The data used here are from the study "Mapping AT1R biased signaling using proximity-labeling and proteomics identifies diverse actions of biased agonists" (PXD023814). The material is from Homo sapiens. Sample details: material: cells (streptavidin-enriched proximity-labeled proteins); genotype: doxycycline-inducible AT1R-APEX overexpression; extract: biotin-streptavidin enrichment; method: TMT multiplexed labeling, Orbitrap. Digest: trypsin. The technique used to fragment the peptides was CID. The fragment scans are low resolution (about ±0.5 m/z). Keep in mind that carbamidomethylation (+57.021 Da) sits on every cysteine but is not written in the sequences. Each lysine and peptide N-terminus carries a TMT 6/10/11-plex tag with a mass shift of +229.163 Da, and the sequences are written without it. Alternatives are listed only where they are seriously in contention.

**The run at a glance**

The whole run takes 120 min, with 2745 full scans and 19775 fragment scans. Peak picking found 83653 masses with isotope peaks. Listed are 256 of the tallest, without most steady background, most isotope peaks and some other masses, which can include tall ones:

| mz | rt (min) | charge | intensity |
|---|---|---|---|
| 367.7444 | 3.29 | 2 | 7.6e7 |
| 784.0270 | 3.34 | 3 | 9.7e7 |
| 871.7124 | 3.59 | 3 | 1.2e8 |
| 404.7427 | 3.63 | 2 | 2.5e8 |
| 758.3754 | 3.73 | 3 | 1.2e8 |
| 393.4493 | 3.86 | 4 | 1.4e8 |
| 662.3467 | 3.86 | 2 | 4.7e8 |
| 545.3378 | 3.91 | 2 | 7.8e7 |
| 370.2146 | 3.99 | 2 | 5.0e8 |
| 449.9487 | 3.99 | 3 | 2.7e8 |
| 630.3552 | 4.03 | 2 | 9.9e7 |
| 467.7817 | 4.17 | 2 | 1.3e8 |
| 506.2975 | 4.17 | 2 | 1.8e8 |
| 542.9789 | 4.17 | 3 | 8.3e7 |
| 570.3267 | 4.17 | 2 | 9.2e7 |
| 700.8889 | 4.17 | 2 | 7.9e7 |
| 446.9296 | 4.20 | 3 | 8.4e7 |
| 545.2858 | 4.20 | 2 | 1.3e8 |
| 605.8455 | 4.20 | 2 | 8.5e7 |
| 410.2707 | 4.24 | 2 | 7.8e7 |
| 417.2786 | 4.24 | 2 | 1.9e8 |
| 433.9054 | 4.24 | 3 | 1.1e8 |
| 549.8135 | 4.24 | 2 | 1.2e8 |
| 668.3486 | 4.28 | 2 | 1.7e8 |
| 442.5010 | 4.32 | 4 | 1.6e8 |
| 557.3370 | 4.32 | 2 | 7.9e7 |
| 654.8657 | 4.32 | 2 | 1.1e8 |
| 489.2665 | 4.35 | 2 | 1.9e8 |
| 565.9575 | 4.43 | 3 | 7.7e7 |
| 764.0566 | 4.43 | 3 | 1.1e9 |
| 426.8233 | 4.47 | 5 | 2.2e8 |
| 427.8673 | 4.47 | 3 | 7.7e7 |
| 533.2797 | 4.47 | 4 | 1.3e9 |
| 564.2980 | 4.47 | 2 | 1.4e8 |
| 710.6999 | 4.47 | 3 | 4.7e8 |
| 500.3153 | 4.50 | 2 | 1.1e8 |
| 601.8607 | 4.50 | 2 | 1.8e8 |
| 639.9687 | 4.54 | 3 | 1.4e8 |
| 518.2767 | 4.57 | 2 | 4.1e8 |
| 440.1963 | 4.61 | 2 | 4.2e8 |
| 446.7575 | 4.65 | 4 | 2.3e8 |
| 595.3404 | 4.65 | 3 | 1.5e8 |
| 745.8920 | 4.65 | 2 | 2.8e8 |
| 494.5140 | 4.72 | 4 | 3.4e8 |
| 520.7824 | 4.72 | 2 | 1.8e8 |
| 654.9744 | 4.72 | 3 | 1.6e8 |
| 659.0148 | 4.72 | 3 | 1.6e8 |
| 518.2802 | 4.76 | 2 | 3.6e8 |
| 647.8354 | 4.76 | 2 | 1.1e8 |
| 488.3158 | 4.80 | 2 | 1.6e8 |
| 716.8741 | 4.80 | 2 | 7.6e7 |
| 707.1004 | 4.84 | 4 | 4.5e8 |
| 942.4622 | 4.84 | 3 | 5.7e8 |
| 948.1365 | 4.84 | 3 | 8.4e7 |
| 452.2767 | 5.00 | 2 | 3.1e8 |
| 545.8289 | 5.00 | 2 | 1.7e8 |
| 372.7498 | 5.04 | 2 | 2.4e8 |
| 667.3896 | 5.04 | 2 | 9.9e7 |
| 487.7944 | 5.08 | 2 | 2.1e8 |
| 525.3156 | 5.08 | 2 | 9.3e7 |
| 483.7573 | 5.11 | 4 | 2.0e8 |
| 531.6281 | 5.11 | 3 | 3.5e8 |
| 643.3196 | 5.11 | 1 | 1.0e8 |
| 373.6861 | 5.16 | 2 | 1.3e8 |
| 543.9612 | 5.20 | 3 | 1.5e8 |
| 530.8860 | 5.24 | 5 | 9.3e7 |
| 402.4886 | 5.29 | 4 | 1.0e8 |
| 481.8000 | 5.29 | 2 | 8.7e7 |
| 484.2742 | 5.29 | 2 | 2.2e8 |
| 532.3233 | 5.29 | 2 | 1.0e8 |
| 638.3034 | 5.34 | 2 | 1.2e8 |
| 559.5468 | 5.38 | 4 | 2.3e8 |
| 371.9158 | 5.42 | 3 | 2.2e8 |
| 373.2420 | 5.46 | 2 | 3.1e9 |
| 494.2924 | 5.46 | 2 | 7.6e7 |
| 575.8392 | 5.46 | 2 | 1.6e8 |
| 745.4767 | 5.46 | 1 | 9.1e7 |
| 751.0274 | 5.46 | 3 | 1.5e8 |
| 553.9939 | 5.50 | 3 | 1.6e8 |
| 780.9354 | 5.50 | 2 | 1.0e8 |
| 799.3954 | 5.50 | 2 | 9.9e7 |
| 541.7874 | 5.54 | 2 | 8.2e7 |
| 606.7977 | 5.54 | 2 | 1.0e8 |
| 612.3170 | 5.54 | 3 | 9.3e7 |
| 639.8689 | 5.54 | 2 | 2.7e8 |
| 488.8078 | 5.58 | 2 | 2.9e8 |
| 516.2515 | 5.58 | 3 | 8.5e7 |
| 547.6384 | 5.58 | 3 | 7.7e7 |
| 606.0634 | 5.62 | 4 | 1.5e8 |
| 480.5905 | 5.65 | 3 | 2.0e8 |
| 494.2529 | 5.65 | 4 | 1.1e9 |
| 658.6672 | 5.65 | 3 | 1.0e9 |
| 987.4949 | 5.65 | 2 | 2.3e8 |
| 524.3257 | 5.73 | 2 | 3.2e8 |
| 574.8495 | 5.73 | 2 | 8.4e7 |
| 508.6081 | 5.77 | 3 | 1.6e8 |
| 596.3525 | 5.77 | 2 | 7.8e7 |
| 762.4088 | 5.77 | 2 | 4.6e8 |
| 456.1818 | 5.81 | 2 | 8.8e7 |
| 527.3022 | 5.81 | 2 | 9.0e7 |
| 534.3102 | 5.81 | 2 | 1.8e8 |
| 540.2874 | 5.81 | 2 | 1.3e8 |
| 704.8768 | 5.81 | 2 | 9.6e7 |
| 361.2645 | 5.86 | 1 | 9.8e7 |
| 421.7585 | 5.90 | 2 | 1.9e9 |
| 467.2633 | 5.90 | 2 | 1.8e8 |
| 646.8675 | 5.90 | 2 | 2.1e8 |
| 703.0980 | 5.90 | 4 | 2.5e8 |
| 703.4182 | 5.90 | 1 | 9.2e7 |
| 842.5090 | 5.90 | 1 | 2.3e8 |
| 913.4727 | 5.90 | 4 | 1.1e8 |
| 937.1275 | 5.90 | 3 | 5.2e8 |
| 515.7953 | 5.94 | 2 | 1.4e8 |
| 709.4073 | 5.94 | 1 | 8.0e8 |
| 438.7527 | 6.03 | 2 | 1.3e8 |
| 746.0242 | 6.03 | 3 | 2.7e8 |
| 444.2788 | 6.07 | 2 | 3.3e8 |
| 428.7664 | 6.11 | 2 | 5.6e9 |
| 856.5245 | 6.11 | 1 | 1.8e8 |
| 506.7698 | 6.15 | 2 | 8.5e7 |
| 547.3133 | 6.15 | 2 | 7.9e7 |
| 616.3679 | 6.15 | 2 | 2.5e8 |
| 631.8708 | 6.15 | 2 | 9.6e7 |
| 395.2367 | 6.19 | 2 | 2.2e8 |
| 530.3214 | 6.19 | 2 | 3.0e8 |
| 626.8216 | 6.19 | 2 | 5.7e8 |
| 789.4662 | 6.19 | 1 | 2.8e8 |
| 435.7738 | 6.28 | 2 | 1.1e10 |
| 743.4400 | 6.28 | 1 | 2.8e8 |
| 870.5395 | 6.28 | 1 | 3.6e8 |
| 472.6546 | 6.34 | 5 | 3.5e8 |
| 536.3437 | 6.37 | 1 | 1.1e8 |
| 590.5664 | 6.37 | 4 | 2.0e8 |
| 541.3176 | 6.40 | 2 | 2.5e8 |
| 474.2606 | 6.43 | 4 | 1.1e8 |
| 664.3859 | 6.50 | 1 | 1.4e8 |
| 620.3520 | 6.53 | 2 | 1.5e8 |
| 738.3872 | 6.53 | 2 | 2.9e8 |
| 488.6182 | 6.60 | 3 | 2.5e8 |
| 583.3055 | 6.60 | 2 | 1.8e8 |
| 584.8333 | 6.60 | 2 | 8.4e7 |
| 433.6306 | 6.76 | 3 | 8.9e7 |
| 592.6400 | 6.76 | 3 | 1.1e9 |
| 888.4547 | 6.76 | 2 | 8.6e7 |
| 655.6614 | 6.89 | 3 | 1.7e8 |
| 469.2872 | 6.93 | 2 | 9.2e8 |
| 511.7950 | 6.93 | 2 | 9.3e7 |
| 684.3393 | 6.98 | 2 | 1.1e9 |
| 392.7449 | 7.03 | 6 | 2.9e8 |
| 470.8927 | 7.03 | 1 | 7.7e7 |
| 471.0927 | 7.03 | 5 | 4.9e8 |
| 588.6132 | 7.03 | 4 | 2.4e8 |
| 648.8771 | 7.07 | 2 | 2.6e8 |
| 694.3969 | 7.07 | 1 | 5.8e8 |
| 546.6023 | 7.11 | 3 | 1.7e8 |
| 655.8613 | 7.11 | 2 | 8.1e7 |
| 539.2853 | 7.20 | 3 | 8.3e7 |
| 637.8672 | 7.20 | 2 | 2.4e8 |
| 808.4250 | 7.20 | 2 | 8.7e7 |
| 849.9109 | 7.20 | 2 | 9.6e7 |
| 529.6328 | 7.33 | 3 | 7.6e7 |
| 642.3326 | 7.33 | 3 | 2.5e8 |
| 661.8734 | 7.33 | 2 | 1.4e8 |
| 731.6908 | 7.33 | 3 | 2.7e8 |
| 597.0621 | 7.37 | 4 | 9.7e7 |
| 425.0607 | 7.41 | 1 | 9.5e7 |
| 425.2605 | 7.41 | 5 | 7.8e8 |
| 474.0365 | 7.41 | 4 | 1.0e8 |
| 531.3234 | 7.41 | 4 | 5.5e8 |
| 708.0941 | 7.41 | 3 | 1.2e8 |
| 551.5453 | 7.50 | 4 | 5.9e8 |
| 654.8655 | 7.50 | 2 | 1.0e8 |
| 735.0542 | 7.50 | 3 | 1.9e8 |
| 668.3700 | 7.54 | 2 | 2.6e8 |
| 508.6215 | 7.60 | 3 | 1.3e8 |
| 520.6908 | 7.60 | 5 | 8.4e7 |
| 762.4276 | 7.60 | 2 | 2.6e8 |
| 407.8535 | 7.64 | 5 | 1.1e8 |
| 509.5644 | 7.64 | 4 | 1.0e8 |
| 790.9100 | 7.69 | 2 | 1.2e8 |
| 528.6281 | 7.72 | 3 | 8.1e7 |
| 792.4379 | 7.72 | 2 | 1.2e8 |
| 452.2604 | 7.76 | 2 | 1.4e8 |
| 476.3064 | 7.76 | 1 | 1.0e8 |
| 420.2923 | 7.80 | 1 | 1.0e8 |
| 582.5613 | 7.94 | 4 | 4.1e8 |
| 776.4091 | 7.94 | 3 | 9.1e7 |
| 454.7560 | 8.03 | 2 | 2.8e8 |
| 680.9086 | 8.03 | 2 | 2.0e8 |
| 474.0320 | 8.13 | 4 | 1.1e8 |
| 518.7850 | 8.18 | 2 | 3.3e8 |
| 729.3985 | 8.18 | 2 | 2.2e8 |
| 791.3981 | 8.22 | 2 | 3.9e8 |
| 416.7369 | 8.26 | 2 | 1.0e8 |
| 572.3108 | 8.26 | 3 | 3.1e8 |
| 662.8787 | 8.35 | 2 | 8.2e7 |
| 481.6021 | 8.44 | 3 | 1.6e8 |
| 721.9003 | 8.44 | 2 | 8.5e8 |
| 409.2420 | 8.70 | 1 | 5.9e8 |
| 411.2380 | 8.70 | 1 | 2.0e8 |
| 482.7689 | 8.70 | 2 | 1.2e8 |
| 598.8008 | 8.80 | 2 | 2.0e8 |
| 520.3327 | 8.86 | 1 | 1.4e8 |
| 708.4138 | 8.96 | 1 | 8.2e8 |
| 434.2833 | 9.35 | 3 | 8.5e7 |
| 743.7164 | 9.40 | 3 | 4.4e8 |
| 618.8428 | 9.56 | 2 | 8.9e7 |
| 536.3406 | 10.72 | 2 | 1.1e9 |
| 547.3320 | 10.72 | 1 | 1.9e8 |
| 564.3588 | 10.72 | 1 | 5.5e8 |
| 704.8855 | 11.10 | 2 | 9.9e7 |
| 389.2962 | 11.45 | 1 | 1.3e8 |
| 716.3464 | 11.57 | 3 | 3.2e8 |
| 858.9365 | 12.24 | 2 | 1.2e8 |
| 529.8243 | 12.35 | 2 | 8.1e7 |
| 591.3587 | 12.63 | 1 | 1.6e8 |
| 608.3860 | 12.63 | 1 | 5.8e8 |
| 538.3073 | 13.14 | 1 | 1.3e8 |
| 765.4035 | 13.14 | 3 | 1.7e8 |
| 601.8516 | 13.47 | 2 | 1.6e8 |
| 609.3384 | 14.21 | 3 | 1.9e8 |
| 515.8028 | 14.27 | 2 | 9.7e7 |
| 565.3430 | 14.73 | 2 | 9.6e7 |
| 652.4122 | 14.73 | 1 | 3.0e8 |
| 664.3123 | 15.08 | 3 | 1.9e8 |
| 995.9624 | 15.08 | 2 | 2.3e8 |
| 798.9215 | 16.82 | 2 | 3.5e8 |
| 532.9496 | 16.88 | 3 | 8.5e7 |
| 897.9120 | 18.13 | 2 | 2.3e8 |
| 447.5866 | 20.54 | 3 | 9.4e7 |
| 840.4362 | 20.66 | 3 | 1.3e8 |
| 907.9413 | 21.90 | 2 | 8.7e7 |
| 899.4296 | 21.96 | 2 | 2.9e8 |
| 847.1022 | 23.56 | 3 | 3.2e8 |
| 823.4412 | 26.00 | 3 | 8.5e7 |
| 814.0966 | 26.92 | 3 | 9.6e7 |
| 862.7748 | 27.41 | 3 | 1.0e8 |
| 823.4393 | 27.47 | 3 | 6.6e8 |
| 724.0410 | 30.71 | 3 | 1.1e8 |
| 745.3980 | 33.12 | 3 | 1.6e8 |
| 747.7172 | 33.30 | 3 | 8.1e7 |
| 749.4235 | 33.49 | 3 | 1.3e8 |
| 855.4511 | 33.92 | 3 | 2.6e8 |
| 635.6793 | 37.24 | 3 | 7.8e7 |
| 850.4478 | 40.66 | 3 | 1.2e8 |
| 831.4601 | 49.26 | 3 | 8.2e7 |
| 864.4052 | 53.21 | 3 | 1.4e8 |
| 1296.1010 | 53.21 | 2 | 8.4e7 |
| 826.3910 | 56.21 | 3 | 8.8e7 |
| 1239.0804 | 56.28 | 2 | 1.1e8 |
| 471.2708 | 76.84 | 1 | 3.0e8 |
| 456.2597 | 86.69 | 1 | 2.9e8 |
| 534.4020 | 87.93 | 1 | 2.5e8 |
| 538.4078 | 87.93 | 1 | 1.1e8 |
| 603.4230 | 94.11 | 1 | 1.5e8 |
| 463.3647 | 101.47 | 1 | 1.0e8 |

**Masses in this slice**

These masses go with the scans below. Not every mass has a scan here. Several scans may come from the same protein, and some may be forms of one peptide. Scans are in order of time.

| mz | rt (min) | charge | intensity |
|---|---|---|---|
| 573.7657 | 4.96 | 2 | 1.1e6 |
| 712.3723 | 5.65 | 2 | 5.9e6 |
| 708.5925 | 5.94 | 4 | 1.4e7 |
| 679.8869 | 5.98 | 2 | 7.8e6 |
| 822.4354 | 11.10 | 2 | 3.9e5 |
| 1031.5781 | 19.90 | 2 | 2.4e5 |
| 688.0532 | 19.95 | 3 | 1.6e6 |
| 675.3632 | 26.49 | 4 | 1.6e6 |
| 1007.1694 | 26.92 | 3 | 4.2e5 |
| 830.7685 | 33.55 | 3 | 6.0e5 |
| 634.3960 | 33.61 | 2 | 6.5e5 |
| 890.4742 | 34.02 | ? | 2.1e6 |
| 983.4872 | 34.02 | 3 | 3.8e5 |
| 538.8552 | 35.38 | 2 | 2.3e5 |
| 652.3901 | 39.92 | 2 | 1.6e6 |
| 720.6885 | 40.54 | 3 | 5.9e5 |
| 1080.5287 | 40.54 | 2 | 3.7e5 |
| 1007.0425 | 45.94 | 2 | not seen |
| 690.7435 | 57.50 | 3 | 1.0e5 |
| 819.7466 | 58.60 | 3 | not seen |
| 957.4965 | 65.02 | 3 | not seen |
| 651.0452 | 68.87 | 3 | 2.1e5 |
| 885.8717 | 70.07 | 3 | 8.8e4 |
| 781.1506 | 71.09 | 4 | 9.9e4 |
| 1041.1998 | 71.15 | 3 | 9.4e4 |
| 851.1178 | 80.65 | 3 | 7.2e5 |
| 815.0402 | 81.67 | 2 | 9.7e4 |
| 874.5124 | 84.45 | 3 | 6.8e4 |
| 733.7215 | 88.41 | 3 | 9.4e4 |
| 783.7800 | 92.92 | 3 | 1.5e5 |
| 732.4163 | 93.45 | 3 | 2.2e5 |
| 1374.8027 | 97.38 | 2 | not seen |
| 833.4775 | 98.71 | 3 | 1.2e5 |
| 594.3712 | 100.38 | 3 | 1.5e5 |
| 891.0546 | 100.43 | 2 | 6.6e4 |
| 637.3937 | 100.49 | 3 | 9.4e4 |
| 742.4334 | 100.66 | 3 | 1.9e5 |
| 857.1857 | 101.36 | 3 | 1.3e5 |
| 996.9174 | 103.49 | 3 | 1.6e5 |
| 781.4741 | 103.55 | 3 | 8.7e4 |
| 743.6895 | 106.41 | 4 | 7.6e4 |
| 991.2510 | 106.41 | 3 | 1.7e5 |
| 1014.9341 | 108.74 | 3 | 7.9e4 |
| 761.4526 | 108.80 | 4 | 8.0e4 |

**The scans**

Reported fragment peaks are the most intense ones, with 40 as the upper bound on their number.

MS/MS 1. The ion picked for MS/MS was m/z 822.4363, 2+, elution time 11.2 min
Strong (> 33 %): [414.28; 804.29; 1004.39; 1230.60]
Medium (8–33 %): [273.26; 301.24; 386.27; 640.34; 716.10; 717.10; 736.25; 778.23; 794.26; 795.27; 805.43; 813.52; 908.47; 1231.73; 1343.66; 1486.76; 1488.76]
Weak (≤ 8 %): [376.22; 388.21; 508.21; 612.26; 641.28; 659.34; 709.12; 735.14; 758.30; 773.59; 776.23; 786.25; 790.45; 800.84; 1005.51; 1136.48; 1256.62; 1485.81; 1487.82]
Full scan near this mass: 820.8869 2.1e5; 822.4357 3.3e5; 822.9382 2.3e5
Rank 1: ALPEPMTASEAAAR 0.80
Source protein: BMP-2-inducible protein kinase (BMP2K, Q9NSY1), if the peptide is right
Peak annotations: 273.26 a1 | 301.24 b1 | 386.27 a2 | 388.21 y4 | 414.28 b2 | 612.26 a4 | 640.34 b4 | 641.28 b4 isotope | 758.30 y8-H2O | 776.23 y8 | 813.52 prec-H2O^2 | 1004.39 y10 | 1005.51 y10 isotope | 1230.60 y12 | 1231.73 y12 isotope | 1256.62 b10 | 1343.66 y13

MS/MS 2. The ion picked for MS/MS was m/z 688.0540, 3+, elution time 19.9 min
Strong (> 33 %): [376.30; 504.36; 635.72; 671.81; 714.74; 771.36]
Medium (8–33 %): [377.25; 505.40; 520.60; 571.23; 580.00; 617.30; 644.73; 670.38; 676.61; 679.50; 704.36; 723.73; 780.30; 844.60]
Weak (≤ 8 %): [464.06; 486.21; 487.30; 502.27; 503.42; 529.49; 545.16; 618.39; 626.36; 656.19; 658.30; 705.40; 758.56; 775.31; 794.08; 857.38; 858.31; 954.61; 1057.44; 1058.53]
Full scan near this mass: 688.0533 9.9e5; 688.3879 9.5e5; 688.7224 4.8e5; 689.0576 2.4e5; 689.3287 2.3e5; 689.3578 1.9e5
Rank 1: EQQELSLTEASLQK 0.99
Source protein: Unconventional myosin-X (MYO10, Q9HD67)
Peak annotations: 376.30 y1 | 377.25 y1 isotope | 503.42 y7^2 | 504.36 y2 | 505.40 y2 isotope | 529.49 b7^2 | 580.00 b8^2 | 617.30 y3 | 618.39 y3 isotope | 644.73 b9^2 | 704.36 y4 | 723.73 b11^2 | 758.56 y5-NH3 | 780.30 b12^2 or y12-NH3^2 | 857.38 b5 | 1057.44 b7

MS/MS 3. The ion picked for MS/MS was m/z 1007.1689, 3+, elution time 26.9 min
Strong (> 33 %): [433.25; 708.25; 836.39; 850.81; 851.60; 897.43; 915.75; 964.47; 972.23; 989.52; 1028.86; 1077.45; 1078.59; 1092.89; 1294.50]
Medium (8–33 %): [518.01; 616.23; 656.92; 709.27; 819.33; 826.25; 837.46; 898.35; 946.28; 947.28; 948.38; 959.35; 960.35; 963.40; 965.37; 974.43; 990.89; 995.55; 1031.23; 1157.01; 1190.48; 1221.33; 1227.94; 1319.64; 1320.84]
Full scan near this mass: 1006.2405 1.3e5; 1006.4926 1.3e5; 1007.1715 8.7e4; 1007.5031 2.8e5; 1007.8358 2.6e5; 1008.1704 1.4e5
Rank 1: NASNPLAHYDTTADEILQQCDGK 0.99
Source protein: Cystathionine beta-synthase (CBS, P35520)
Peak annotations: 433.25 y2 | 518.01 b8^2 | 616.23 b4 | 656.92 b10^2 | 708.25 y4 | 709.27 y4 isotope | 819.33 y5-NH3 | 836.39 y5 | 837.46 y5 isotope | 850.81 b14^2 | 897.43 b7 | 915.75 b15^2 | 963.40 b16-NH3^2 or b16-H2O^2 | 964.47 y6 | 965.37 y6 isotope | 972.23 b16^2 | 1028.86 b17^2 | 1077.45 y7 | 1078.59 y7 isotope | 1092.89 b18^2 | 1157.01 b19^2 | 1190.48 y8 | 1294.50 b21^2 or b10-H2O | 1319.64 y9

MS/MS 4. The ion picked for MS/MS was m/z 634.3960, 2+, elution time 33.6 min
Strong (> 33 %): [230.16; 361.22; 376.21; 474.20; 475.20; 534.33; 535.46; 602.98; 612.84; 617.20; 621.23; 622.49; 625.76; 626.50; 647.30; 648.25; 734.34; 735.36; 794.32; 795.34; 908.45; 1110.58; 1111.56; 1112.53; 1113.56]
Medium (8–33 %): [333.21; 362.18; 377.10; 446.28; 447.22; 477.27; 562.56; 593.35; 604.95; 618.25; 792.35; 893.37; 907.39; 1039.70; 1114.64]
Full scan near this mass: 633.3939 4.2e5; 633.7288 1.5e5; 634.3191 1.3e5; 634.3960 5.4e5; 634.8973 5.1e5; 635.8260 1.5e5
Rank 1: MLFLGTK 0.99
Source protein: Insulin-degrading enzyme (IDE, P14735)
Peak annotations: 333.21 a1 | 361.22 b1 | 362.18 b1 isotope | 376.21 y1 | 446.28 a2 | 474.20 b2 | 477.27 y2 | 534.33 y3 | 593.35 a3 | 621.23 b3 | 647.30 y4 | 734.34 b4 | 794.32 y5 | 907.39 y6

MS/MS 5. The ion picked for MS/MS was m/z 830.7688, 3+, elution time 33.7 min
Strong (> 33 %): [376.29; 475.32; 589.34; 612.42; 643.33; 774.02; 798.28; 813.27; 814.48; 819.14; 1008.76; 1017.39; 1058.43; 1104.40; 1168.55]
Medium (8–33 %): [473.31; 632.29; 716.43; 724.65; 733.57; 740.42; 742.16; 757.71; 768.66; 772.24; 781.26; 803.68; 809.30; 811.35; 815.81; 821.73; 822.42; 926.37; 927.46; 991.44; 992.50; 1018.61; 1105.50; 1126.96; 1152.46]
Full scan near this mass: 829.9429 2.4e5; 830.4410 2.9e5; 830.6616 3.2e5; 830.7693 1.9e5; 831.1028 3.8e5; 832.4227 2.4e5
Rank 1: VEGPSEYIMETVDAQHVK 0.99
Source protein: SH2B adapter protein 1 (SH2B1, Q9NRF2)
Peak annotations: 376.29 y1 | 475.32 y2 | 612.42 y3 | 733.57 b11^2 | 740.42 y4 | 774.02 b12-H2O^2 | 811.35 y5 | 926.37 y6 | 991.44 b7 | 992.50 b7 isotope | 1008.76 b16^2 | 1017.39 y16^2 | 1058.43 b17^2 | 1104.40 b8 | 1105.50 b8 isotope

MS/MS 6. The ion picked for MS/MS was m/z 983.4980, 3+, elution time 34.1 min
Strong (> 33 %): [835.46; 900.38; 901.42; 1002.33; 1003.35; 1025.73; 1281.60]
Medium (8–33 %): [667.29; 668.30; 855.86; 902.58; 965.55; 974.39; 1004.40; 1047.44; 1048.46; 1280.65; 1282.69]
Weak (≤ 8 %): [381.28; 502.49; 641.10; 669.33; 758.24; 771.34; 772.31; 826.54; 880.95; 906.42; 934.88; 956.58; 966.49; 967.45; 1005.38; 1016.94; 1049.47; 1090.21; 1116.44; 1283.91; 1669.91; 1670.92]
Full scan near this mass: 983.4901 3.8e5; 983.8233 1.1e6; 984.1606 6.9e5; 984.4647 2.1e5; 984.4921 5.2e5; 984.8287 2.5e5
Rank 1: LLDSLEPPGEPGPSTNIPENDTVDGR 0.60
Source protein: Protein TFG (TFG, Q92734), if the peptide is right
Peak annotations: 771.34 b5 | 900.38 b6 | 974.39 b17^2 | 1002.33 y9 | 1280.65 b10

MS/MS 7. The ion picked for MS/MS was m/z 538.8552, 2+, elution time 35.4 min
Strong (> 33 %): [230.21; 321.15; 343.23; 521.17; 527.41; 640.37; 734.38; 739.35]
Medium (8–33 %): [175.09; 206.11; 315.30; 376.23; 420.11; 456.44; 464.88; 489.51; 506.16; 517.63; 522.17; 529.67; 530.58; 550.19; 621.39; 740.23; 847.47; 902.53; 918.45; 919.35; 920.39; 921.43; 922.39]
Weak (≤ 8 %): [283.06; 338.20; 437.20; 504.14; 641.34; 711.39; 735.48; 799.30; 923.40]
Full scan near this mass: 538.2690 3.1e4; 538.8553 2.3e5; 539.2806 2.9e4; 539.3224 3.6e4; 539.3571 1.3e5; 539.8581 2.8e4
Rank 1: ILALVYR 0.99
Source protein: Kinesin light chain 1 (KLC1, Q07866) (or a close relative)
Peak annotations: 175.09 y1 | 315.30 a1 | 338.20 y2 | 343.23 b1 | 420.11 y3-NH3 | 437.20 y3 | 456.44 b2 | 527.41 b3 | 529.67 prec-H2O^2 | 550.19 y4 | 621.39 y5 | 640.37 b4 | 641.34 b4 isotope | 711.39 a5 | 734.38 y6 | 735.48 y6 isotope | 739.35 b5 | 740.23 b5 isotope | 902.53 b6

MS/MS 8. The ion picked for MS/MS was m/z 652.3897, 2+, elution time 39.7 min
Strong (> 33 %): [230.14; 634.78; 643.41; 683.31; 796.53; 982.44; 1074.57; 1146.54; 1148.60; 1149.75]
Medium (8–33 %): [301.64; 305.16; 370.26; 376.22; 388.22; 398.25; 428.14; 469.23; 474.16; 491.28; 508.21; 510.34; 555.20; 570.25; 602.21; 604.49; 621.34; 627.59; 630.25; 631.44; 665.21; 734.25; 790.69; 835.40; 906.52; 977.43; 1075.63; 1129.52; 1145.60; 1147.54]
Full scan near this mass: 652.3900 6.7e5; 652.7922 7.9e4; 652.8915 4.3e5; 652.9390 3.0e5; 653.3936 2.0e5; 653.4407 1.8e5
Rank 1: PAATIIWFR 0.99
Source protein: Kin of IRRE-like protein 1 (KIRREL1, Q96J84)
Peak annotations: 305.16 y2-NH3 | 370.26 a2 | 398.25 b2 | 469.23 b3 | 491.28 y3-NH3 | 508.21 y3 | 570.25 b4 | 621.34 y4 | 643.41 prec-H2O^2 | 665.21 b5-H2O | 683.31 b5 | 734.25 y5 | 796.53 b6 | 835.40 y6 | 906.52 y7 | 977.43 y8 | 982.44 b7 | 1129.52 b8

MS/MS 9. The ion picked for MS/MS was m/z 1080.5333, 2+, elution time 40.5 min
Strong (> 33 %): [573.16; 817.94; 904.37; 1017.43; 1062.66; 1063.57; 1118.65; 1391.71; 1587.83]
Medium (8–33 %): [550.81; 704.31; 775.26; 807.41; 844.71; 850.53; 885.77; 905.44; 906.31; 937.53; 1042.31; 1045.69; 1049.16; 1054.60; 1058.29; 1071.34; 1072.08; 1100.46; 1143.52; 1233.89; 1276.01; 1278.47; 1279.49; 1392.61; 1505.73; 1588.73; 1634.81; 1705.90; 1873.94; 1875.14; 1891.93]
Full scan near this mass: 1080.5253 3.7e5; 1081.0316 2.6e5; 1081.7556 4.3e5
Rank 1: VEDMAELTCLNEASVLH 0.99
Source protein: Myosin-9 (MYH9, P35579) (or a close relative)
Peak annotations: 573.16 b3 | 704.31 b4 | 775.26 b5 | 904.37 b6 | 905.44 b6 isotope | 1017.43 b7 | 1042.31 y9 | 1071.34 prec-H2O^2 | 1100.46 b8-H2O | 1118.65 b8 | 1143.52 y10 | 1278.47 b9 | 1279.49 b9 isotope | 1391.71 b10 | 1392.61 b10 isotope | 1505.73 b11 | 1587.83 y14 | 1588.73 y14 isotope | 1634.81 b12 | 1705.90 b13 | 1873.94 b15-H2O | 1875.14 b15-H2O isotope | 1891.93 b15

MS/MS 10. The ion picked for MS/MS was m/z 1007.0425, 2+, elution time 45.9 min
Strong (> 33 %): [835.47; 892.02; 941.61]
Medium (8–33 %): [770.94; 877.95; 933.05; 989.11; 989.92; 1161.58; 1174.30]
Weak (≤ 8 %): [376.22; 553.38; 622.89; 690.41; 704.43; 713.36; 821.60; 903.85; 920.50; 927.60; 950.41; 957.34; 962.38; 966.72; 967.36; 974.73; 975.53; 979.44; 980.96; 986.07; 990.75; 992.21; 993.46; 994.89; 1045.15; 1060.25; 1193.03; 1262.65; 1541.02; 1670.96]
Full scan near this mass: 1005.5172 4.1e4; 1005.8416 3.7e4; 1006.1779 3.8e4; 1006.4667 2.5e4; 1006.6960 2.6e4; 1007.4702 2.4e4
Rank 1: IPIHNEDITYDELVL 0.99
Source protein: Protein TFG (TFG, Q92734)
Peak annotations: 553.38 b3 | 690.41 b4 | 713.36 b10^2 | 770.94 b11^2 | 835.47 b12^2 | 892.02 b13^2 | 941.61 b14^2 | 1161.58 b8 | 1262.65 b9 | 1670.96 y14

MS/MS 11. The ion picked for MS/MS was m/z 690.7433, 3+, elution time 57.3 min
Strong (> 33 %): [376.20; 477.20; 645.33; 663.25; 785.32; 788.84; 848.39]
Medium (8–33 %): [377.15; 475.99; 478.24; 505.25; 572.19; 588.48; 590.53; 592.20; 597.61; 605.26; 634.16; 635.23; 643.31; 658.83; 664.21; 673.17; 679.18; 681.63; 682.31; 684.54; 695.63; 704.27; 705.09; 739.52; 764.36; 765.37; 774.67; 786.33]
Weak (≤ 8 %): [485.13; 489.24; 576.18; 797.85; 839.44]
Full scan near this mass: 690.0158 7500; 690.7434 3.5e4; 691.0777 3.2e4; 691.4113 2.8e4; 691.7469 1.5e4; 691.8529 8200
Rank 1: VWVGNPPLTLTWTK 0.85
Source protein: Kin of IRRE-like protein 1 (KIRREL1, Q96J84)
Peak annotations: 376.20 y1 | 377.15 y1 isotope | 477.20 y2 | 478.24 y2 isotope | 643.31 y9^2 or a4 | 645.33 y3-H2O or b10-H2O^2 | 663.25 y3 | 664.21 y3 isotope | 704.27 b11^2 | 764.36 y4 | 765.37 y4 isotope | 785.32 b5 | 797.85 b12^2 | 848.39 b13^2

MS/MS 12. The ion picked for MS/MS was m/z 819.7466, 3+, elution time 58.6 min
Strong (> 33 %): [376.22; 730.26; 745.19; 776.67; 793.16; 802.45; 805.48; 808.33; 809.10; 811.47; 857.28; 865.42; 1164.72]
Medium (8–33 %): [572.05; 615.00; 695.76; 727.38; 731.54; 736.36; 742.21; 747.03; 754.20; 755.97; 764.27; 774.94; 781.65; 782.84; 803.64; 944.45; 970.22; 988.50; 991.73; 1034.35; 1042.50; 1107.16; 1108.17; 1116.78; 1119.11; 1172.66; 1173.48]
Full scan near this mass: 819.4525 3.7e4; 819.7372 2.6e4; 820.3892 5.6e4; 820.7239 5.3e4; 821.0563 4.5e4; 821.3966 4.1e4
Rank 1: unknown

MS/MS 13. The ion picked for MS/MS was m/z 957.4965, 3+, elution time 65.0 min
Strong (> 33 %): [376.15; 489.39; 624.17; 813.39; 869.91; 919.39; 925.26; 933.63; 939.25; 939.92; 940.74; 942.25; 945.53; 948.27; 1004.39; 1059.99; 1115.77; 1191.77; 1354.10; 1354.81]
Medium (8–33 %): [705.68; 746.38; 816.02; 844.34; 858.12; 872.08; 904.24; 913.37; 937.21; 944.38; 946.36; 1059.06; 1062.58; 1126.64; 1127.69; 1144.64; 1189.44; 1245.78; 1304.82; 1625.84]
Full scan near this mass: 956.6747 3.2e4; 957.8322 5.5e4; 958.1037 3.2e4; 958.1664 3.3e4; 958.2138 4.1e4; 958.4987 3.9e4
Rank 1: QTFEDYLEEQIQLEEQELK 0.90
Source protein: Centrosomal P4.1-associated protein (CPAP, Q9HC77)
Peak annotations: 376.15 y1 | 489.39 y2 | 746.38 y4 | 813.39 b11^2 | 1004.39 y6 | 1126.64 b7 | 1191.77 b17^2 | 1245.78 y8 | 1625.84 b11

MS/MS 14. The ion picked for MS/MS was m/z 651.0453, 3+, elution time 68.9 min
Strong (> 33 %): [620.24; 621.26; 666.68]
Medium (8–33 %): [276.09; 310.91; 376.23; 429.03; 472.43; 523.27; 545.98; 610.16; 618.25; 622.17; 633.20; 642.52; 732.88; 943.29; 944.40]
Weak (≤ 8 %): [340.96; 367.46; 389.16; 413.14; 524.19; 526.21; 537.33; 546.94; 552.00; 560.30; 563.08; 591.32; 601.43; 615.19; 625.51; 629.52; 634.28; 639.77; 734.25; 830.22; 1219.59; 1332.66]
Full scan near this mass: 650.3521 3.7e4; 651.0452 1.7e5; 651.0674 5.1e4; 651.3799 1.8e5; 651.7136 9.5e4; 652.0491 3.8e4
Rank 1: SVGWGNIFQLPFK 0.99
Source protein: Protein unc-93 homolog B1 (UNC93B1, Q9H1C4)
Peak annotations: 310.91 y3^2 | 367.46 y4^2 | 376.23 y1 | 472.43 b7^2 | 523.27 y2 | 524.19 y2 isotope | 545.98 b8^2 | 610.16 b9^2 or y8-NH3^2 | 618.25 y8^2 | 620.24 y3 | 666.68 b10^2 | 830.22 b6 | 943.29 b7

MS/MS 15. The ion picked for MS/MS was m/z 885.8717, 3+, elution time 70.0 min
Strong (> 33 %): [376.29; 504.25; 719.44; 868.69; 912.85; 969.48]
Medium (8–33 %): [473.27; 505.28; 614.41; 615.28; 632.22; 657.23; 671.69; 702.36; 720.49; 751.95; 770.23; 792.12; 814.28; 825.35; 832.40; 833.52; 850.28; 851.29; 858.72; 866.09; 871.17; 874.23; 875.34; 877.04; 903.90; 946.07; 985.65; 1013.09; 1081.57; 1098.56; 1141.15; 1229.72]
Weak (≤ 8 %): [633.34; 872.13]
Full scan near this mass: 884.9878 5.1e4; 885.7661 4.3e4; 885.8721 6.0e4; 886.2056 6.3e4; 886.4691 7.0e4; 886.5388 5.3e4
Rank 1: LLQQQQLFLQLQILSQQK 0.90
Source protein: Myocardin-related transcription factor B (MRTFB, Q9ULH7)
Peak annotations: 376.29 y1 | 473.27 y6^2 | 504.25 y2 | 505.28 y2 isotope | 614.41 y3-H2O | 632.22 y3 | 671.69 b9^2 | 702.36 y4-NH3 | 719.44 y4 | 720.49 y4 isotope | 792.12 b11^2 | 832.40 y5 | 833.52 y5 isotope | 912.85 b13^2 | 969.48 b14^2 | 1013.09 b15^2 | 1081.57 b7 | 1141.15 b17^2

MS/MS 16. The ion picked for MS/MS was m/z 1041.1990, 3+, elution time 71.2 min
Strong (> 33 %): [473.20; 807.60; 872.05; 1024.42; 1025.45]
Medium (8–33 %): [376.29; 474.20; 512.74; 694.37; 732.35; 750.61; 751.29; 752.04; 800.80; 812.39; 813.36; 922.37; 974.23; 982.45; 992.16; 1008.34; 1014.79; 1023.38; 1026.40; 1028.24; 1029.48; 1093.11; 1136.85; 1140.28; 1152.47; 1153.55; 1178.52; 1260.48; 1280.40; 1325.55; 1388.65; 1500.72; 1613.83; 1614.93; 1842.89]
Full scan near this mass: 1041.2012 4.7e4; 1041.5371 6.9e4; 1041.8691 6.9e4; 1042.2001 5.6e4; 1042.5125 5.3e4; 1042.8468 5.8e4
Rank 1: EFFVDDFEELLEVQQPDPNQPK 0.90
Source protein: Disco-interacting protein 2 homolog A (DIP2A, Q14689) (or a close relative)
Peak annotations: 376.29 y1 | 473.20 y2 | 474.20 y2 isotope | 512.74 y7^2 | 694.37 b9^2 | 807.60 b11^2 | 812.39 y5 | 872.05 b12^2 | 982.45 b6 | 1024.42 y7 | 1025.45 y7 isotope | 1152.47 y8 | 1325.55 b20^2 | 1500.72 b10 | 1613.83 b11 | 1614.93 b11 isotope

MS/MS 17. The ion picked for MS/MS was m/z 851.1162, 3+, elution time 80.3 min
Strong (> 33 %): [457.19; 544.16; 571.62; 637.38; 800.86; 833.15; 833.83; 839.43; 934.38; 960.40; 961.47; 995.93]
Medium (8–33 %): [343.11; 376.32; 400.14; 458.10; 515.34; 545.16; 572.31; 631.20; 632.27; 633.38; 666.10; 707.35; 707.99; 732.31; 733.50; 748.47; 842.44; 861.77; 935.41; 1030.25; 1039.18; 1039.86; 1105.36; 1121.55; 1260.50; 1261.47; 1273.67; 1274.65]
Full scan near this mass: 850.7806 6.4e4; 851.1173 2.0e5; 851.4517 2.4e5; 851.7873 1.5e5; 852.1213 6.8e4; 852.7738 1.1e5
Rank 1: FSGNLLVSLLGTWSDTSSGGPAR 0.99
Source protein: Protein transport protein Sec61 subunit alpha isoform 1 (SEC61A1, P61619)
Peak annotations: 343.11 y3 | 400.14 y4 | 457.19 y5 | 458.10 y5 isotope | 544.16 y6 | 545.16 y6 isotope | 631.20 y7 | 637.38 b10^2 | 666.10 b11^2 | 707.35 b12-H2O^2 | 732.31 y8 | 748.47 b5 | 934.38 y10 | 935.41 y10 isotope | 960.40 b7 | 961.47 b16^2 | 1039.18 b18-H2O^2 | 1105.36 b20^2 | 1260.50 y13-H2O | 1261.47 y13-NH3 | 1273.67 b10

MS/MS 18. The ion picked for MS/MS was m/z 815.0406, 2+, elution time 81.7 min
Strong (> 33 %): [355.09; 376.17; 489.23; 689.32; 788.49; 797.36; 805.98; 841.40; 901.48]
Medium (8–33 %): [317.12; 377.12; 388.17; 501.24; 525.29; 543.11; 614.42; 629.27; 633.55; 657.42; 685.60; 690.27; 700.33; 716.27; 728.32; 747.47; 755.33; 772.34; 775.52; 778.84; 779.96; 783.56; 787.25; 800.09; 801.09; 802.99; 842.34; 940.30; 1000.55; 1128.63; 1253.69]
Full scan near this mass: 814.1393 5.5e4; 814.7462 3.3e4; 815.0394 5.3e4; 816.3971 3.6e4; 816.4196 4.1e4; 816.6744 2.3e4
Rank 1: SALQVLVSILK 0.99
Source protein: Condensin-2 complex subunit D3 (NCAPD3, P42695)
Peak annotations: 317.12 b1 | 376.17 y1 | 377.12 y1 isotope | 388.17 b2 | 489.23 y2 | 501.24 b3 | 629.27 b4 | 689.32 y4 | 690.27 y4 isotope | 700.33 a5 | 728.32 b5 | 788.49 y5 | 805.98 prec-H2O^2 | 841.40 b6 | 842.34 b6 isotope | 901.48 y6 | 1000.55 y7 | 1128.63 y8 | 1253.69 b10

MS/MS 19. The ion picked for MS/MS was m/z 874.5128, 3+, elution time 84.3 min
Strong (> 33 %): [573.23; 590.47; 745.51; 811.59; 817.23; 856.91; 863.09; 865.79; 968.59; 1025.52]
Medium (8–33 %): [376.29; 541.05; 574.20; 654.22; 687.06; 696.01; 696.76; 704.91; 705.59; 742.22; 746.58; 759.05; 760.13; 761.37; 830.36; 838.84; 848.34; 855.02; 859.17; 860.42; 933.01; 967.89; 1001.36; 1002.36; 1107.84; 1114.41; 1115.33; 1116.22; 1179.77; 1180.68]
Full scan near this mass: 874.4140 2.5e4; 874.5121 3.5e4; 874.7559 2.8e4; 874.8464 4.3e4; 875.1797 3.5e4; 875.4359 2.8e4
Rank 1: KPLVALVQTVIENANPWDR 0.99
Source protein: Tudor domain-containing protein 7 (TDRD7, Q8NHU6)
Peak annotations: 541.05 b6^2 | 573.23 y4 | 590.47 b7^2 | 654.22 b8^2 | 687.06 y5 | 696.01 b9-H2O^2 | 704.91 b9^2 | 745.51 b10-H2O^2 | 863.09 y15^2 | 933.01 b13^2 | 968.59 b14^2 | 1001.36 y8 | 1025.52 b15^2 | 1114.41 y9 | 1179.77 b7 | 1180.68 b7 isotope

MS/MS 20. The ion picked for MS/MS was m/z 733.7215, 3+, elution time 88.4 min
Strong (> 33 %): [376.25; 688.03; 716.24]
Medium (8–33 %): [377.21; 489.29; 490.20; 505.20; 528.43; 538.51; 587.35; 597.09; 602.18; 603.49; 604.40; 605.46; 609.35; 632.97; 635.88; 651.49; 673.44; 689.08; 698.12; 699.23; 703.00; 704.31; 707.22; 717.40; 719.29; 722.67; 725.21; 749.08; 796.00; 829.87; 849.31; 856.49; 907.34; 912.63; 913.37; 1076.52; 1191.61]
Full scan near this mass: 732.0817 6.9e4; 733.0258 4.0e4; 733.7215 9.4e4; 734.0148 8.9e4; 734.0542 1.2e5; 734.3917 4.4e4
Rank 1: DLEDFLLDFEEDLK 0.99
Source protein: Leucine-rich repeat-containing G-protein coupled receptor 5 (LGR5, O75473)
Peak annotations: 376.25 y1 | 377.21 y1 isotope | 489.29 y2 | 505.20 y6^2 | 538.51 b7^2 | 587.35 b3 | 604.40 y3 | 605.46 y3 isotope | 849.31 b5 | 912.63 b13^2

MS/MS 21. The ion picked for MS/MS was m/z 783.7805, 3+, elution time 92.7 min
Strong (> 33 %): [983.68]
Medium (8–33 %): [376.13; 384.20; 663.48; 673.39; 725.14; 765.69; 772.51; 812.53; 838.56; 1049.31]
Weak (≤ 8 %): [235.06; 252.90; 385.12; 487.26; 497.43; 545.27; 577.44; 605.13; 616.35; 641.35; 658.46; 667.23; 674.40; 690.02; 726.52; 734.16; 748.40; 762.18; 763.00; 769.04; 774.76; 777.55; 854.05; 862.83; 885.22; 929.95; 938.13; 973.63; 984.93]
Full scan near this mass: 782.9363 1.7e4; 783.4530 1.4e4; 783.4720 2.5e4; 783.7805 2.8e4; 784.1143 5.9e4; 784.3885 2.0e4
Rank 1: LLGVCLSPTIQLVTQLMPH 0.90
Source protein: Receptor tyrosine-protein kinase erbB-4 (ERBB4, Q15303)
Peak annotations: 235.06 y2-H2O | 384.20 y3 | 385.12 y3 isotope | 497.43 y4 | 726.52 y6 | 763.00 b12^2 | 772.51 b5 | 812.53 b13^2 | 854.05 b14-H2O^2 | 983.68 b16^2 | 1049.31 b17^2

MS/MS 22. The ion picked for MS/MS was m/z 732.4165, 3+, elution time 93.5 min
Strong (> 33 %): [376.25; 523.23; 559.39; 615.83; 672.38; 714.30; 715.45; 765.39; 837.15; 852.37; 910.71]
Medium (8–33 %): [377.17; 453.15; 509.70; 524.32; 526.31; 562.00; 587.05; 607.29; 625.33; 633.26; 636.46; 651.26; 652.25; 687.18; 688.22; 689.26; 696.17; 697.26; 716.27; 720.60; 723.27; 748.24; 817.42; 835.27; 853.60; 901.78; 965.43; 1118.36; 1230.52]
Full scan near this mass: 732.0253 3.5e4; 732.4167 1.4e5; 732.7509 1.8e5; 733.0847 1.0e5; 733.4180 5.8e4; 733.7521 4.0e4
Rank 1: CALMEALVLISNQFK 0.90
Source protein: Exportin-5 (XPO5, Q9HAV4)
Peak annotations: 376.25 y1 | 377.17 y1 isotope | 453.15 b6^2 | 509.70 b7^2 | 523.23 y2 | 524.32 y2 isotope | 559.39 b8^2 | 615.83 b9^2 | 633.26 y3-H2O | 651.26 y3 | 652.25 y3 isotope | 672.38 b10^2 | 687.18 b4-H2O | 688.22 b4-H2O isotope | 748.24 y4-NH3 | 765.39 y4 | 835.27 y5-NH3 | 837.15 b13^2 | 852.37 y5 | 910.71 b14^2 | 965.43 y6 | 1230.52 b9

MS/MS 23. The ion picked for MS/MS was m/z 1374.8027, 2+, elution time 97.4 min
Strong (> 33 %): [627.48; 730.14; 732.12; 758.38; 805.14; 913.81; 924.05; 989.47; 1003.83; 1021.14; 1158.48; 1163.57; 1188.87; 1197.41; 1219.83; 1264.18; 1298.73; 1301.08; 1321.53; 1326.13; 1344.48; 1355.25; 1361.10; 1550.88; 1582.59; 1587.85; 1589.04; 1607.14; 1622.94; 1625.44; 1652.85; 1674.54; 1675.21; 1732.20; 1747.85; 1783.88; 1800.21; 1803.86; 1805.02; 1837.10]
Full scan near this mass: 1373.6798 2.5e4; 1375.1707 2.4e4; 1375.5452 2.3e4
Rank 1: no confident match

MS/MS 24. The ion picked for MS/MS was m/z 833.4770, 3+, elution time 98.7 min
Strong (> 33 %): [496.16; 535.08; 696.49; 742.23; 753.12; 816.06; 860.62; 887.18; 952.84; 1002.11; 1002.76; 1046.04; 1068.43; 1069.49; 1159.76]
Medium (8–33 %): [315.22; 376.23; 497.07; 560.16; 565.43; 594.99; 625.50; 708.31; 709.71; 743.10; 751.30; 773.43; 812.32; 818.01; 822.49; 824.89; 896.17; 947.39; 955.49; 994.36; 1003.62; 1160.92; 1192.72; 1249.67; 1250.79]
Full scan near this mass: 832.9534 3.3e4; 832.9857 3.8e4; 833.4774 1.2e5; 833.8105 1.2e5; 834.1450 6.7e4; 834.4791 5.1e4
Rank 1: LFYTSNIPIILQSALVSNLY 0.90
Source protein: Protein transport protein Sec61 subunit alpha isoform 1 (SEC61A1, P61619) (or a close relative)
Peak annotations: 315.22 a1 | 496.16 y4 | 497.07 y4 isotope | 696.49 b10^2 | 708.31 y6 | 753.12 b11^2 | 860.62 b13^2 | 887.18 b14-H2O^2 | 896.17 b14^2 | 952.84 b15^2 | 955.49 b6 | 994.36 y9 | 1002.11 b16^2 | 1046.04 b17^2 | 1068.43 b7 | 1069.49 b7 isotope

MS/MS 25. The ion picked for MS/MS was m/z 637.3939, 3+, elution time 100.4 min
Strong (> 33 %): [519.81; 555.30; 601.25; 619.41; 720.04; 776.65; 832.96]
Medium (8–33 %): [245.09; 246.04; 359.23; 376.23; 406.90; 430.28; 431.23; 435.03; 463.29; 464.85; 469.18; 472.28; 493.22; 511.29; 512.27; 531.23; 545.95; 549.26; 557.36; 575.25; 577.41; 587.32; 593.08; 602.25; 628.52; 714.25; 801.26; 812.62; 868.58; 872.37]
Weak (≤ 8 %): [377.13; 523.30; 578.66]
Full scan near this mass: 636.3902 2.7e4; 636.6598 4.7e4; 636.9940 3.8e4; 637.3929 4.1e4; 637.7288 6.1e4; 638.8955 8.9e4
Rank 1: PLFPQILASIELLAR 0.99
Source protein: Serine/threonine-protein kinase B-raf (BRAF, P15056)
Peak annotations: 246.04 y2 | 359.23 y3 | 472.28 y4 | 493.22 y9^2 | 519.81 b7^2 | 555.30 b8^2 | 587.32 b3 | 601.25 y5 | 602.25 y5 isotope | 714.25 y6 | 720.04 b11^2 | 776.65 b12^2 | 801.26 y7 | 832.96 b13^2 | 868.58 b14^2 | 872.37 y8

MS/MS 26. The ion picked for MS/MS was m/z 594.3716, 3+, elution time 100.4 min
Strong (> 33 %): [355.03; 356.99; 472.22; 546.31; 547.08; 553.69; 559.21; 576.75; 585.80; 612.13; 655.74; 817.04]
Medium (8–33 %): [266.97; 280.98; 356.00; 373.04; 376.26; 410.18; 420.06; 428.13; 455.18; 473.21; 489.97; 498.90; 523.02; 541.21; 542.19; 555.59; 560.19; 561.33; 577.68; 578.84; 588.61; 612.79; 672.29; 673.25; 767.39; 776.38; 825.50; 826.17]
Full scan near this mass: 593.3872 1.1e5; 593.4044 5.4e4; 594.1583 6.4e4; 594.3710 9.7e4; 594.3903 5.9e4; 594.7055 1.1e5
Rank 1: TLAPLLASLLSPGSVL 0.90
Source protein: Sepiapterin reductase (SPR, P35270)
Peak annotations: 472.22 y5 | 489.97 b8-H2O^2 | 498.90 b8^2 | 541.21 y6-H2O | 546.31 b9-H2O^2 | 555.59 b9^2 | 559.21 y6 | 560.19 y6 isotope | 588.61 prec-H2O^3 | 612.13 b10^2 or b4 | 655.74 b11^2 | 672.29 y7 | 776.38 b14^2 | 825.50 b15^2

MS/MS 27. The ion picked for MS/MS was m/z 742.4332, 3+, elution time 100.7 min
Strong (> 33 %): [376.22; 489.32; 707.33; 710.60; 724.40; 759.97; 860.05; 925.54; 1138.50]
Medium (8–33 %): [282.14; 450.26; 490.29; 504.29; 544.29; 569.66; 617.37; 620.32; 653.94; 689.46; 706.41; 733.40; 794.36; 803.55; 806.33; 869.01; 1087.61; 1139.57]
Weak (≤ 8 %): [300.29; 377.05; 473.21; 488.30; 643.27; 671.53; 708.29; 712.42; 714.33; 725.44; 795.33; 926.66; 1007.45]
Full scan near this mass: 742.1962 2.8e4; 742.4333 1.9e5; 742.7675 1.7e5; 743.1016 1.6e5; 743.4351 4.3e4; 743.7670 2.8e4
Rank 1: IFEFQLMPALVSMLK 0.99
Source protein: Programmed cell death protein 2-like (PDCD2L, Q9BRP1)
Peak annotations: 376.22 y1 | 377.05 y1 isotope | 473.21 b2-NH3 | 489.32 y2 | 504.29 b6^2 | 544.29 y8^2 | 569.66 b7^2 | 620.32 y3 | 653.94 b9^2 | 689.46 y4-H2O | 707.33 y4 | 708.29 y4 isotope | 710.60 b10^2 | 759.97 b11^2 | 794.36 b12-H2O^2 | 803.55 b12^2 | 806.33 y5 | 860.05 b13-H2O^2 | 925.54 b14^2 | 1007.45 b6 | 1087.61 y8 | 1138.50 b7 | 1139.57 b7 isotope

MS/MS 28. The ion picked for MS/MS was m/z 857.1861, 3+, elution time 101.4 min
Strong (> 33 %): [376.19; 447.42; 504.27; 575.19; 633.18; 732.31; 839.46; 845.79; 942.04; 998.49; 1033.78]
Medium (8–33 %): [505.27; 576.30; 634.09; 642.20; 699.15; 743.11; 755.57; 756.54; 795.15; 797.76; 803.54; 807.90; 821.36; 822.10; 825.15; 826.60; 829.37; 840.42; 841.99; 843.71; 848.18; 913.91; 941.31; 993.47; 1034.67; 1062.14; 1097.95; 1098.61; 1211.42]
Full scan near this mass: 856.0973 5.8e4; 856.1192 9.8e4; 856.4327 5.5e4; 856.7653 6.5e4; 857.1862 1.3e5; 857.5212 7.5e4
Rank 1: ELGISPIVTSGLIMQLLAGAK 0.90
Source protein: Protein transport protein Sec61 subunit alpha isoform 1 (SEC61A1, P61619) (or a close relative)
Peak annotations: 376.19 y1 | 447.42 y2 | 504.27 y3 | 505.27 y3 isotope | 575.19 y4 | 642.20 b4 or b11^2 | 699.15 b12^2 | 755.57 b13^2 | 821.36 b14^2 | 826.60 b6 | 942.04 b16^2 | 998.49 b17^2 | 1033.78 b18^2 | 1062.14 b19^2

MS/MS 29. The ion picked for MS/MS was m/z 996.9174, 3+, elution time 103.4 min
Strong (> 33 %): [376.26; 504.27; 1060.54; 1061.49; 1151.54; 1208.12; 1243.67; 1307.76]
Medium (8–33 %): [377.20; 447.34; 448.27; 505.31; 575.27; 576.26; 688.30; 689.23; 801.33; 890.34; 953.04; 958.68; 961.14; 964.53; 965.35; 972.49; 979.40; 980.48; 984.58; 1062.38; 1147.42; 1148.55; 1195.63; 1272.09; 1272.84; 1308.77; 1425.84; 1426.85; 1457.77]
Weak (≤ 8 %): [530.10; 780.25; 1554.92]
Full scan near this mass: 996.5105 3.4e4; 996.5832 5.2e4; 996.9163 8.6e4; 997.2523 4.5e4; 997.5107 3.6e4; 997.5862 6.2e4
Against scan 28, this peptide measures about 419.19 Da heavier. Recurring here: scan 28's y1, y2, y3 and y4. Moved by the same mass, divided by the ion's charge: that scan's b16^2 to 1151.54 (b20^2 here), b17^2 to 1208.12 (b21^2 here), b18^2 to 1243.67 (b22^2 here), b19^2 to 1272.09 (b23^2 here).
Rank 1: GTLM[Oxidation]ELGISPIVTSGLIMQ[Deamidated]LLAGAK 0.65 / GTLM[Oxidation]ELGISPIVTSGLIMQLLAGAK at M+1 0.20
The extra dalton could be deamidation or an isotope peak.
Source protein: Protein transport protein Sec61 subunit alpha isoform 1 (SEC61A1, P61619) (or a close relative)
Peak annotations for the leading candidate: 376.26 y1 | 377.20 y1 isotope | 447.34 y2 | 448.27 y2 isotope | 504.27 y3 | 505.31 y3 isotope | 575.27 y4 | 688.30 y5 | 801.33 y6 | 890.34 b6 | 964.53 b17^2 | 965.35 y17^2 | 1060.54 b8 | 1147.42 b9 | 1151.54 b20^2 | 1208.12 b21^2 | 1243.67 b22^2 | 1272.09 b23^2

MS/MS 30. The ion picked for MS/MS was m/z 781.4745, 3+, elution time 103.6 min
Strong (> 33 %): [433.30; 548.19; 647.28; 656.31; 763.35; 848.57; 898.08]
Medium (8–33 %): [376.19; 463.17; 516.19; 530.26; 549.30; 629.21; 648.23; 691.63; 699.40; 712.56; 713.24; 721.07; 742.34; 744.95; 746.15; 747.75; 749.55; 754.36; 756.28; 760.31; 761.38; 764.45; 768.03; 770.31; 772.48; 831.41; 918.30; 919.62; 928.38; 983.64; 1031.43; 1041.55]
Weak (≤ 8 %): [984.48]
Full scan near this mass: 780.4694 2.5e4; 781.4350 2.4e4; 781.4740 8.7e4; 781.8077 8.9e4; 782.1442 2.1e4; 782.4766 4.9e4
Rank 1: INLSLSALGNVISALVDGK 0.99
Source protein: Kinesin-like protein KIF3B (KIF3B, O15066)
Peak annotations: 376.19 y1 | 433.30 y2 | 516.19 y8^2 | 548.19 y3 | 549.30 y3 isotope | 647.28 y4 | 648.23 y4 isotope | 656.31 b11^2 | 713.24 b12^2 | 742.34 y5-H2O or a5 | 756.28 b13^2 | 760.31 y5 | 761.38 y5 isotope | 770.31 b5 | 831.41 y6 | 848.57 b15^2 | 898.08 b16^2 | 918.30 y7 | 928.38 b7 | 1031.43 y8 | 1041.55 b8

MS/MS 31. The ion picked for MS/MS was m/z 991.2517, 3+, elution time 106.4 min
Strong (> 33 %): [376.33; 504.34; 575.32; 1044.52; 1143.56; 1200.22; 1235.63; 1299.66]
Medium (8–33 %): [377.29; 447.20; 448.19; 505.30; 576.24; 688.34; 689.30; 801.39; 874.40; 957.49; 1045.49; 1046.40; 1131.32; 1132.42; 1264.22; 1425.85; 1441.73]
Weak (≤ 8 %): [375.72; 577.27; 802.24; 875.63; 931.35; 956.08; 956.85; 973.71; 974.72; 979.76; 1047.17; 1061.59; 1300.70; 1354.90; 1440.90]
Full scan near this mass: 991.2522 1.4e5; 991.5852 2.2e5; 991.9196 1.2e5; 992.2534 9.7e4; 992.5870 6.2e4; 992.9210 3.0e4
Compared with scan 28, the neutral mass is about 402.20 Da heavier. Recurring here: that scan's y1, y2, y3 and y4.
Rank 1: GTLMELGISPIVTSGLIMQLLAGAK 0.90
Source protein: Protein transport protein Sec61 subunit alpha isoform 1 (SEC61A1, P61619) (or a close relative)
Peak annotations: 376.33 y1 | 377.29 y1 isotope | 447.20 y2 | 448.19 y2 isotope | 504.34 y3 | 505.30 y3 isotope | 575.32 y4 | 576.24 y4 isotope | 688.34 y5 | 689.30 y5 isotope | 801.39 y6 | 874.40 b6 | 931.35 b7 | 1044.52 b8 | 1045.49 b8 isotope | 1440.90 b12

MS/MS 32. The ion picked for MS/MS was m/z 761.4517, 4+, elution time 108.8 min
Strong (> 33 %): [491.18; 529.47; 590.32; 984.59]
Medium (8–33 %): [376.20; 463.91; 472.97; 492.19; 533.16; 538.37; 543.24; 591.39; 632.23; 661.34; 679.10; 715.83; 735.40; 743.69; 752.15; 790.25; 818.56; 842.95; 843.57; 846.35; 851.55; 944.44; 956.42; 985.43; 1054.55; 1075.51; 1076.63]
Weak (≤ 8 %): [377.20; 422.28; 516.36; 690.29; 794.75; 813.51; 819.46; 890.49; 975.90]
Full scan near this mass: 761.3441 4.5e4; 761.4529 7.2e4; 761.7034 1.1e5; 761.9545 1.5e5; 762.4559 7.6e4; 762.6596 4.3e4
Rank 1: FGVVQTTLPAILNTLLTLQEAVDK 0.90
Source protein: Nucleoporin NDC1 (NDC1, Q9BTX1)
Peak annotations: 376.20 y1 | 491.18 y2 | 492.19 y2 isotope | 516.36 y7^2 | 533.16 b3 | 538.37 b8^2 | 590.32 y3 | 591.39 y3 isotope | 632.23 b4 | 661.34 y4 | 735.40 b12^2 | 790.25 y5 | 842.95 b14^2 | 890.49 b15-H2O^2 | 944.44 b7-H2O | 956.42 b16^2 | 984.59 y16^2 | 1075.51 b8 | 1076.63 b8 isotope

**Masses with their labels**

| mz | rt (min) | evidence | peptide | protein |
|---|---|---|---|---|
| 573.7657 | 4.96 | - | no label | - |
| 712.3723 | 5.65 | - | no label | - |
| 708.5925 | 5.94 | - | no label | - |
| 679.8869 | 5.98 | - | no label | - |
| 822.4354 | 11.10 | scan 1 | ALPEPMTASEAAAR (uncertain) | BMP2K, if the peptide is right |
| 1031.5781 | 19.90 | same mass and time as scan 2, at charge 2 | EQQELSLTEASLQK | MYO10 |
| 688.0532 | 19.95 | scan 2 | EQQELSLTEASLQK | MYO10 |
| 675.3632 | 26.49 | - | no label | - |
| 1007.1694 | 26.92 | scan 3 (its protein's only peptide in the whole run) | NASNPLAHYDTTADEILQQCDGK | CBS (rests on one peptide) |
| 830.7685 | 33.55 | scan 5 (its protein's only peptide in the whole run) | VEGPSEYIMETVDAQHVK | SH2B1 (rests on one peptide) |
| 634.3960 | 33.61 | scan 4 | MLFLGTK | IDE |
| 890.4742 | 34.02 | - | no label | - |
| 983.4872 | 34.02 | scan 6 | LLDSLEPPGEPGPSTNIPENDTVDGR (uncertain) | TFG, if the peptide is right |
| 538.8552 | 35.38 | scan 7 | ILALVYR | KLC1 (or a close relative) |
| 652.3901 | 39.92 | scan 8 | PAATIIWFR | KIRREL1 |
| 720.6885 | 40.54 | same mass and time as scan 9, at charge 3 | VEDMAELTCLNEASVLH | MYH9 (or a close relative) |
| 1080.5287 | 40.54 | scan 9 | VEDMAELTCLNEASVLH | MYH9 (or a close relative) |
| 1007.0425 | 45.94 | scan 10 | IPIHNEDITYDELVL | TFG |
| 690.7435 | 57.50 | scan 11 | VWVGNPPLTLTWTK | KIRREL1 |
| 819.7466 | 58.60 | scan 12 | no label | - |
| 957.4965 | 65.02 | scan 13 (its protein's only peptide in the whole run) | QTFEDYLEEQIQLEEQELK | CPAP (rests on one peptide) |
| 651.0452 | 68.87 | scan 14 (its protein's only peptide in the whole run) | SVGWGNIFQLPFK | UNC93B1 (rests on one peptide) |
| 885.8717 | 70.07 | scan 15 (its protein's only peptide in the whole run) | LLQQQQLFLQLQILSQQK | MRTFB (rests on one peptide) |
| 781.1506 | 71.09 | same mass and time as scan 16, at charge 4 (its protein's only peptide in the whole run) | EFFVDDFEELLEVQQPDPNQPK | DIP2A (or a close relative) (rests on one peptide) |
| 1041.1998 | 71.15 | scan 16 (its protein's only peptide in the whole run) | EFFVDDFEELLEVQQPDPNQPK | DIP2A (or a close relative) (rests on one peptide) |
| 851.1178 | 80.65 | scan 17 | FSGNLLVSLLGTWSDTSSGGPAR | SEC61A1 |
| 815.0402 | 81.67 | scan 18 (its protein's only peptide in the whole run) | SALQVLVSILK | NCAPD3 (rests on one peptide) |
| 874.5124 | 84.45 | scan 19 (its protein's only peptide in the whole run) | KPLVALVQTVIENANPWDR | TDRD7 (rests on one peptide) |
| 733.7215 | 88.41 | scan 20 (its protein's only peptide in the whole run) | DLEDFLLDFEEDLK | LGR5 (rests on one peptide) |
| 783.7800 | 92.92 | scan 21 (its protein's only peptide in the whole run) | LLGVCLSPTIQLVTQLMPH | ERBB4 (rests on one peptide) |
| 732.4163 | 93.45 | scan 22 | CALMEALVLISNQFK | XPO5 |
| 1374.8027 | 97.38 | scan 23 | no label | - |
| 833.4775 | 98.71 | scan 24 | LFYTSNIPIILQSALVSNLY | SEC61A1 (or a close relative) |
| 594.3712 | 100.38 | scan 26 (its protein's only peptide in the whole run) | TLAPLLASLLSPGSVL | SPR (rests on one peptide) |
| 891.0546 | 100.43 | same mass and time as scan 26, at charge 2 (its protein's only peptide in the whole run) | TLAPLLASLLSPGSVL | SPR (rests on one peptide) |
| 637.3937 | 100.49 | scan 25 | PLFPQILASIELLAR | BRAF |
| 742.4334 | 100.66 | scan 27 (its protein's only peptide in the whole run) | IFEFQLMPALVSMLK | PDCD2L (rests on one peptide) |
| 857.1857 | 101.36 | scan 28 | ELGISPIVTSGLIMQLLAGAK | SEC61A1 (or a close relative) |
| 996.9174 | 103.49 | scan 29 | GTLM[Oxidation]ELGISPIVTSGLIMQ[Deamidated]LLAGAK (uncertain) | SEC61A1 (or a close relative) |
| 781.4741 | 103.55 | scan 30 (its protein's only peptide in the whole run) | INLSLSALGNVISALVDGK | KIF3B (rests on one peptide) |
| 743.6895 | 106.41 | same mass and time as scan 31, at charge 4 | GTLMELGISPIVTSGLIMQLLAGAK | SEC61A1 (or a close relative) |
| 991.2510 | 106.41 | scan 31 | GTLMELGISPIVTSGLIMQLLAGAK | SEC61A1 (or a close relative) |
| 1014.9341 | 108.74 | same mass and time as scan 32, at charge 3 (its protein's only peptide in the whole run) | FGVVQTTLPAILNTLLTLQEAVDK | NDC1 (rests on one peptide) |
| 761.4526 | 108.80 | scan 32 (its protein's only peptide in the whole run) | FGVVQTTLPAILNTLLTLQEAVDK | NDC1 (rests on one peptide) |

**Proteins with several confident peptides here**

- Scans 8 and 11: 2 peptides of Kin of IRRE-like protein 1 (KIRREL1, Q96J84). These scans cover residues 150-158 and 330-343 of its 757 residues.
- Scans 17, 24, 28, 29 and 31: 4 peptides of Protein transport protein Sec61 subunit alpha isoform 1 (SEC61A1, P61619). These scans cover residues 74-98, 283-302 and 312-334 of its 476 residues. 3 of the peptides could also come from a close relative.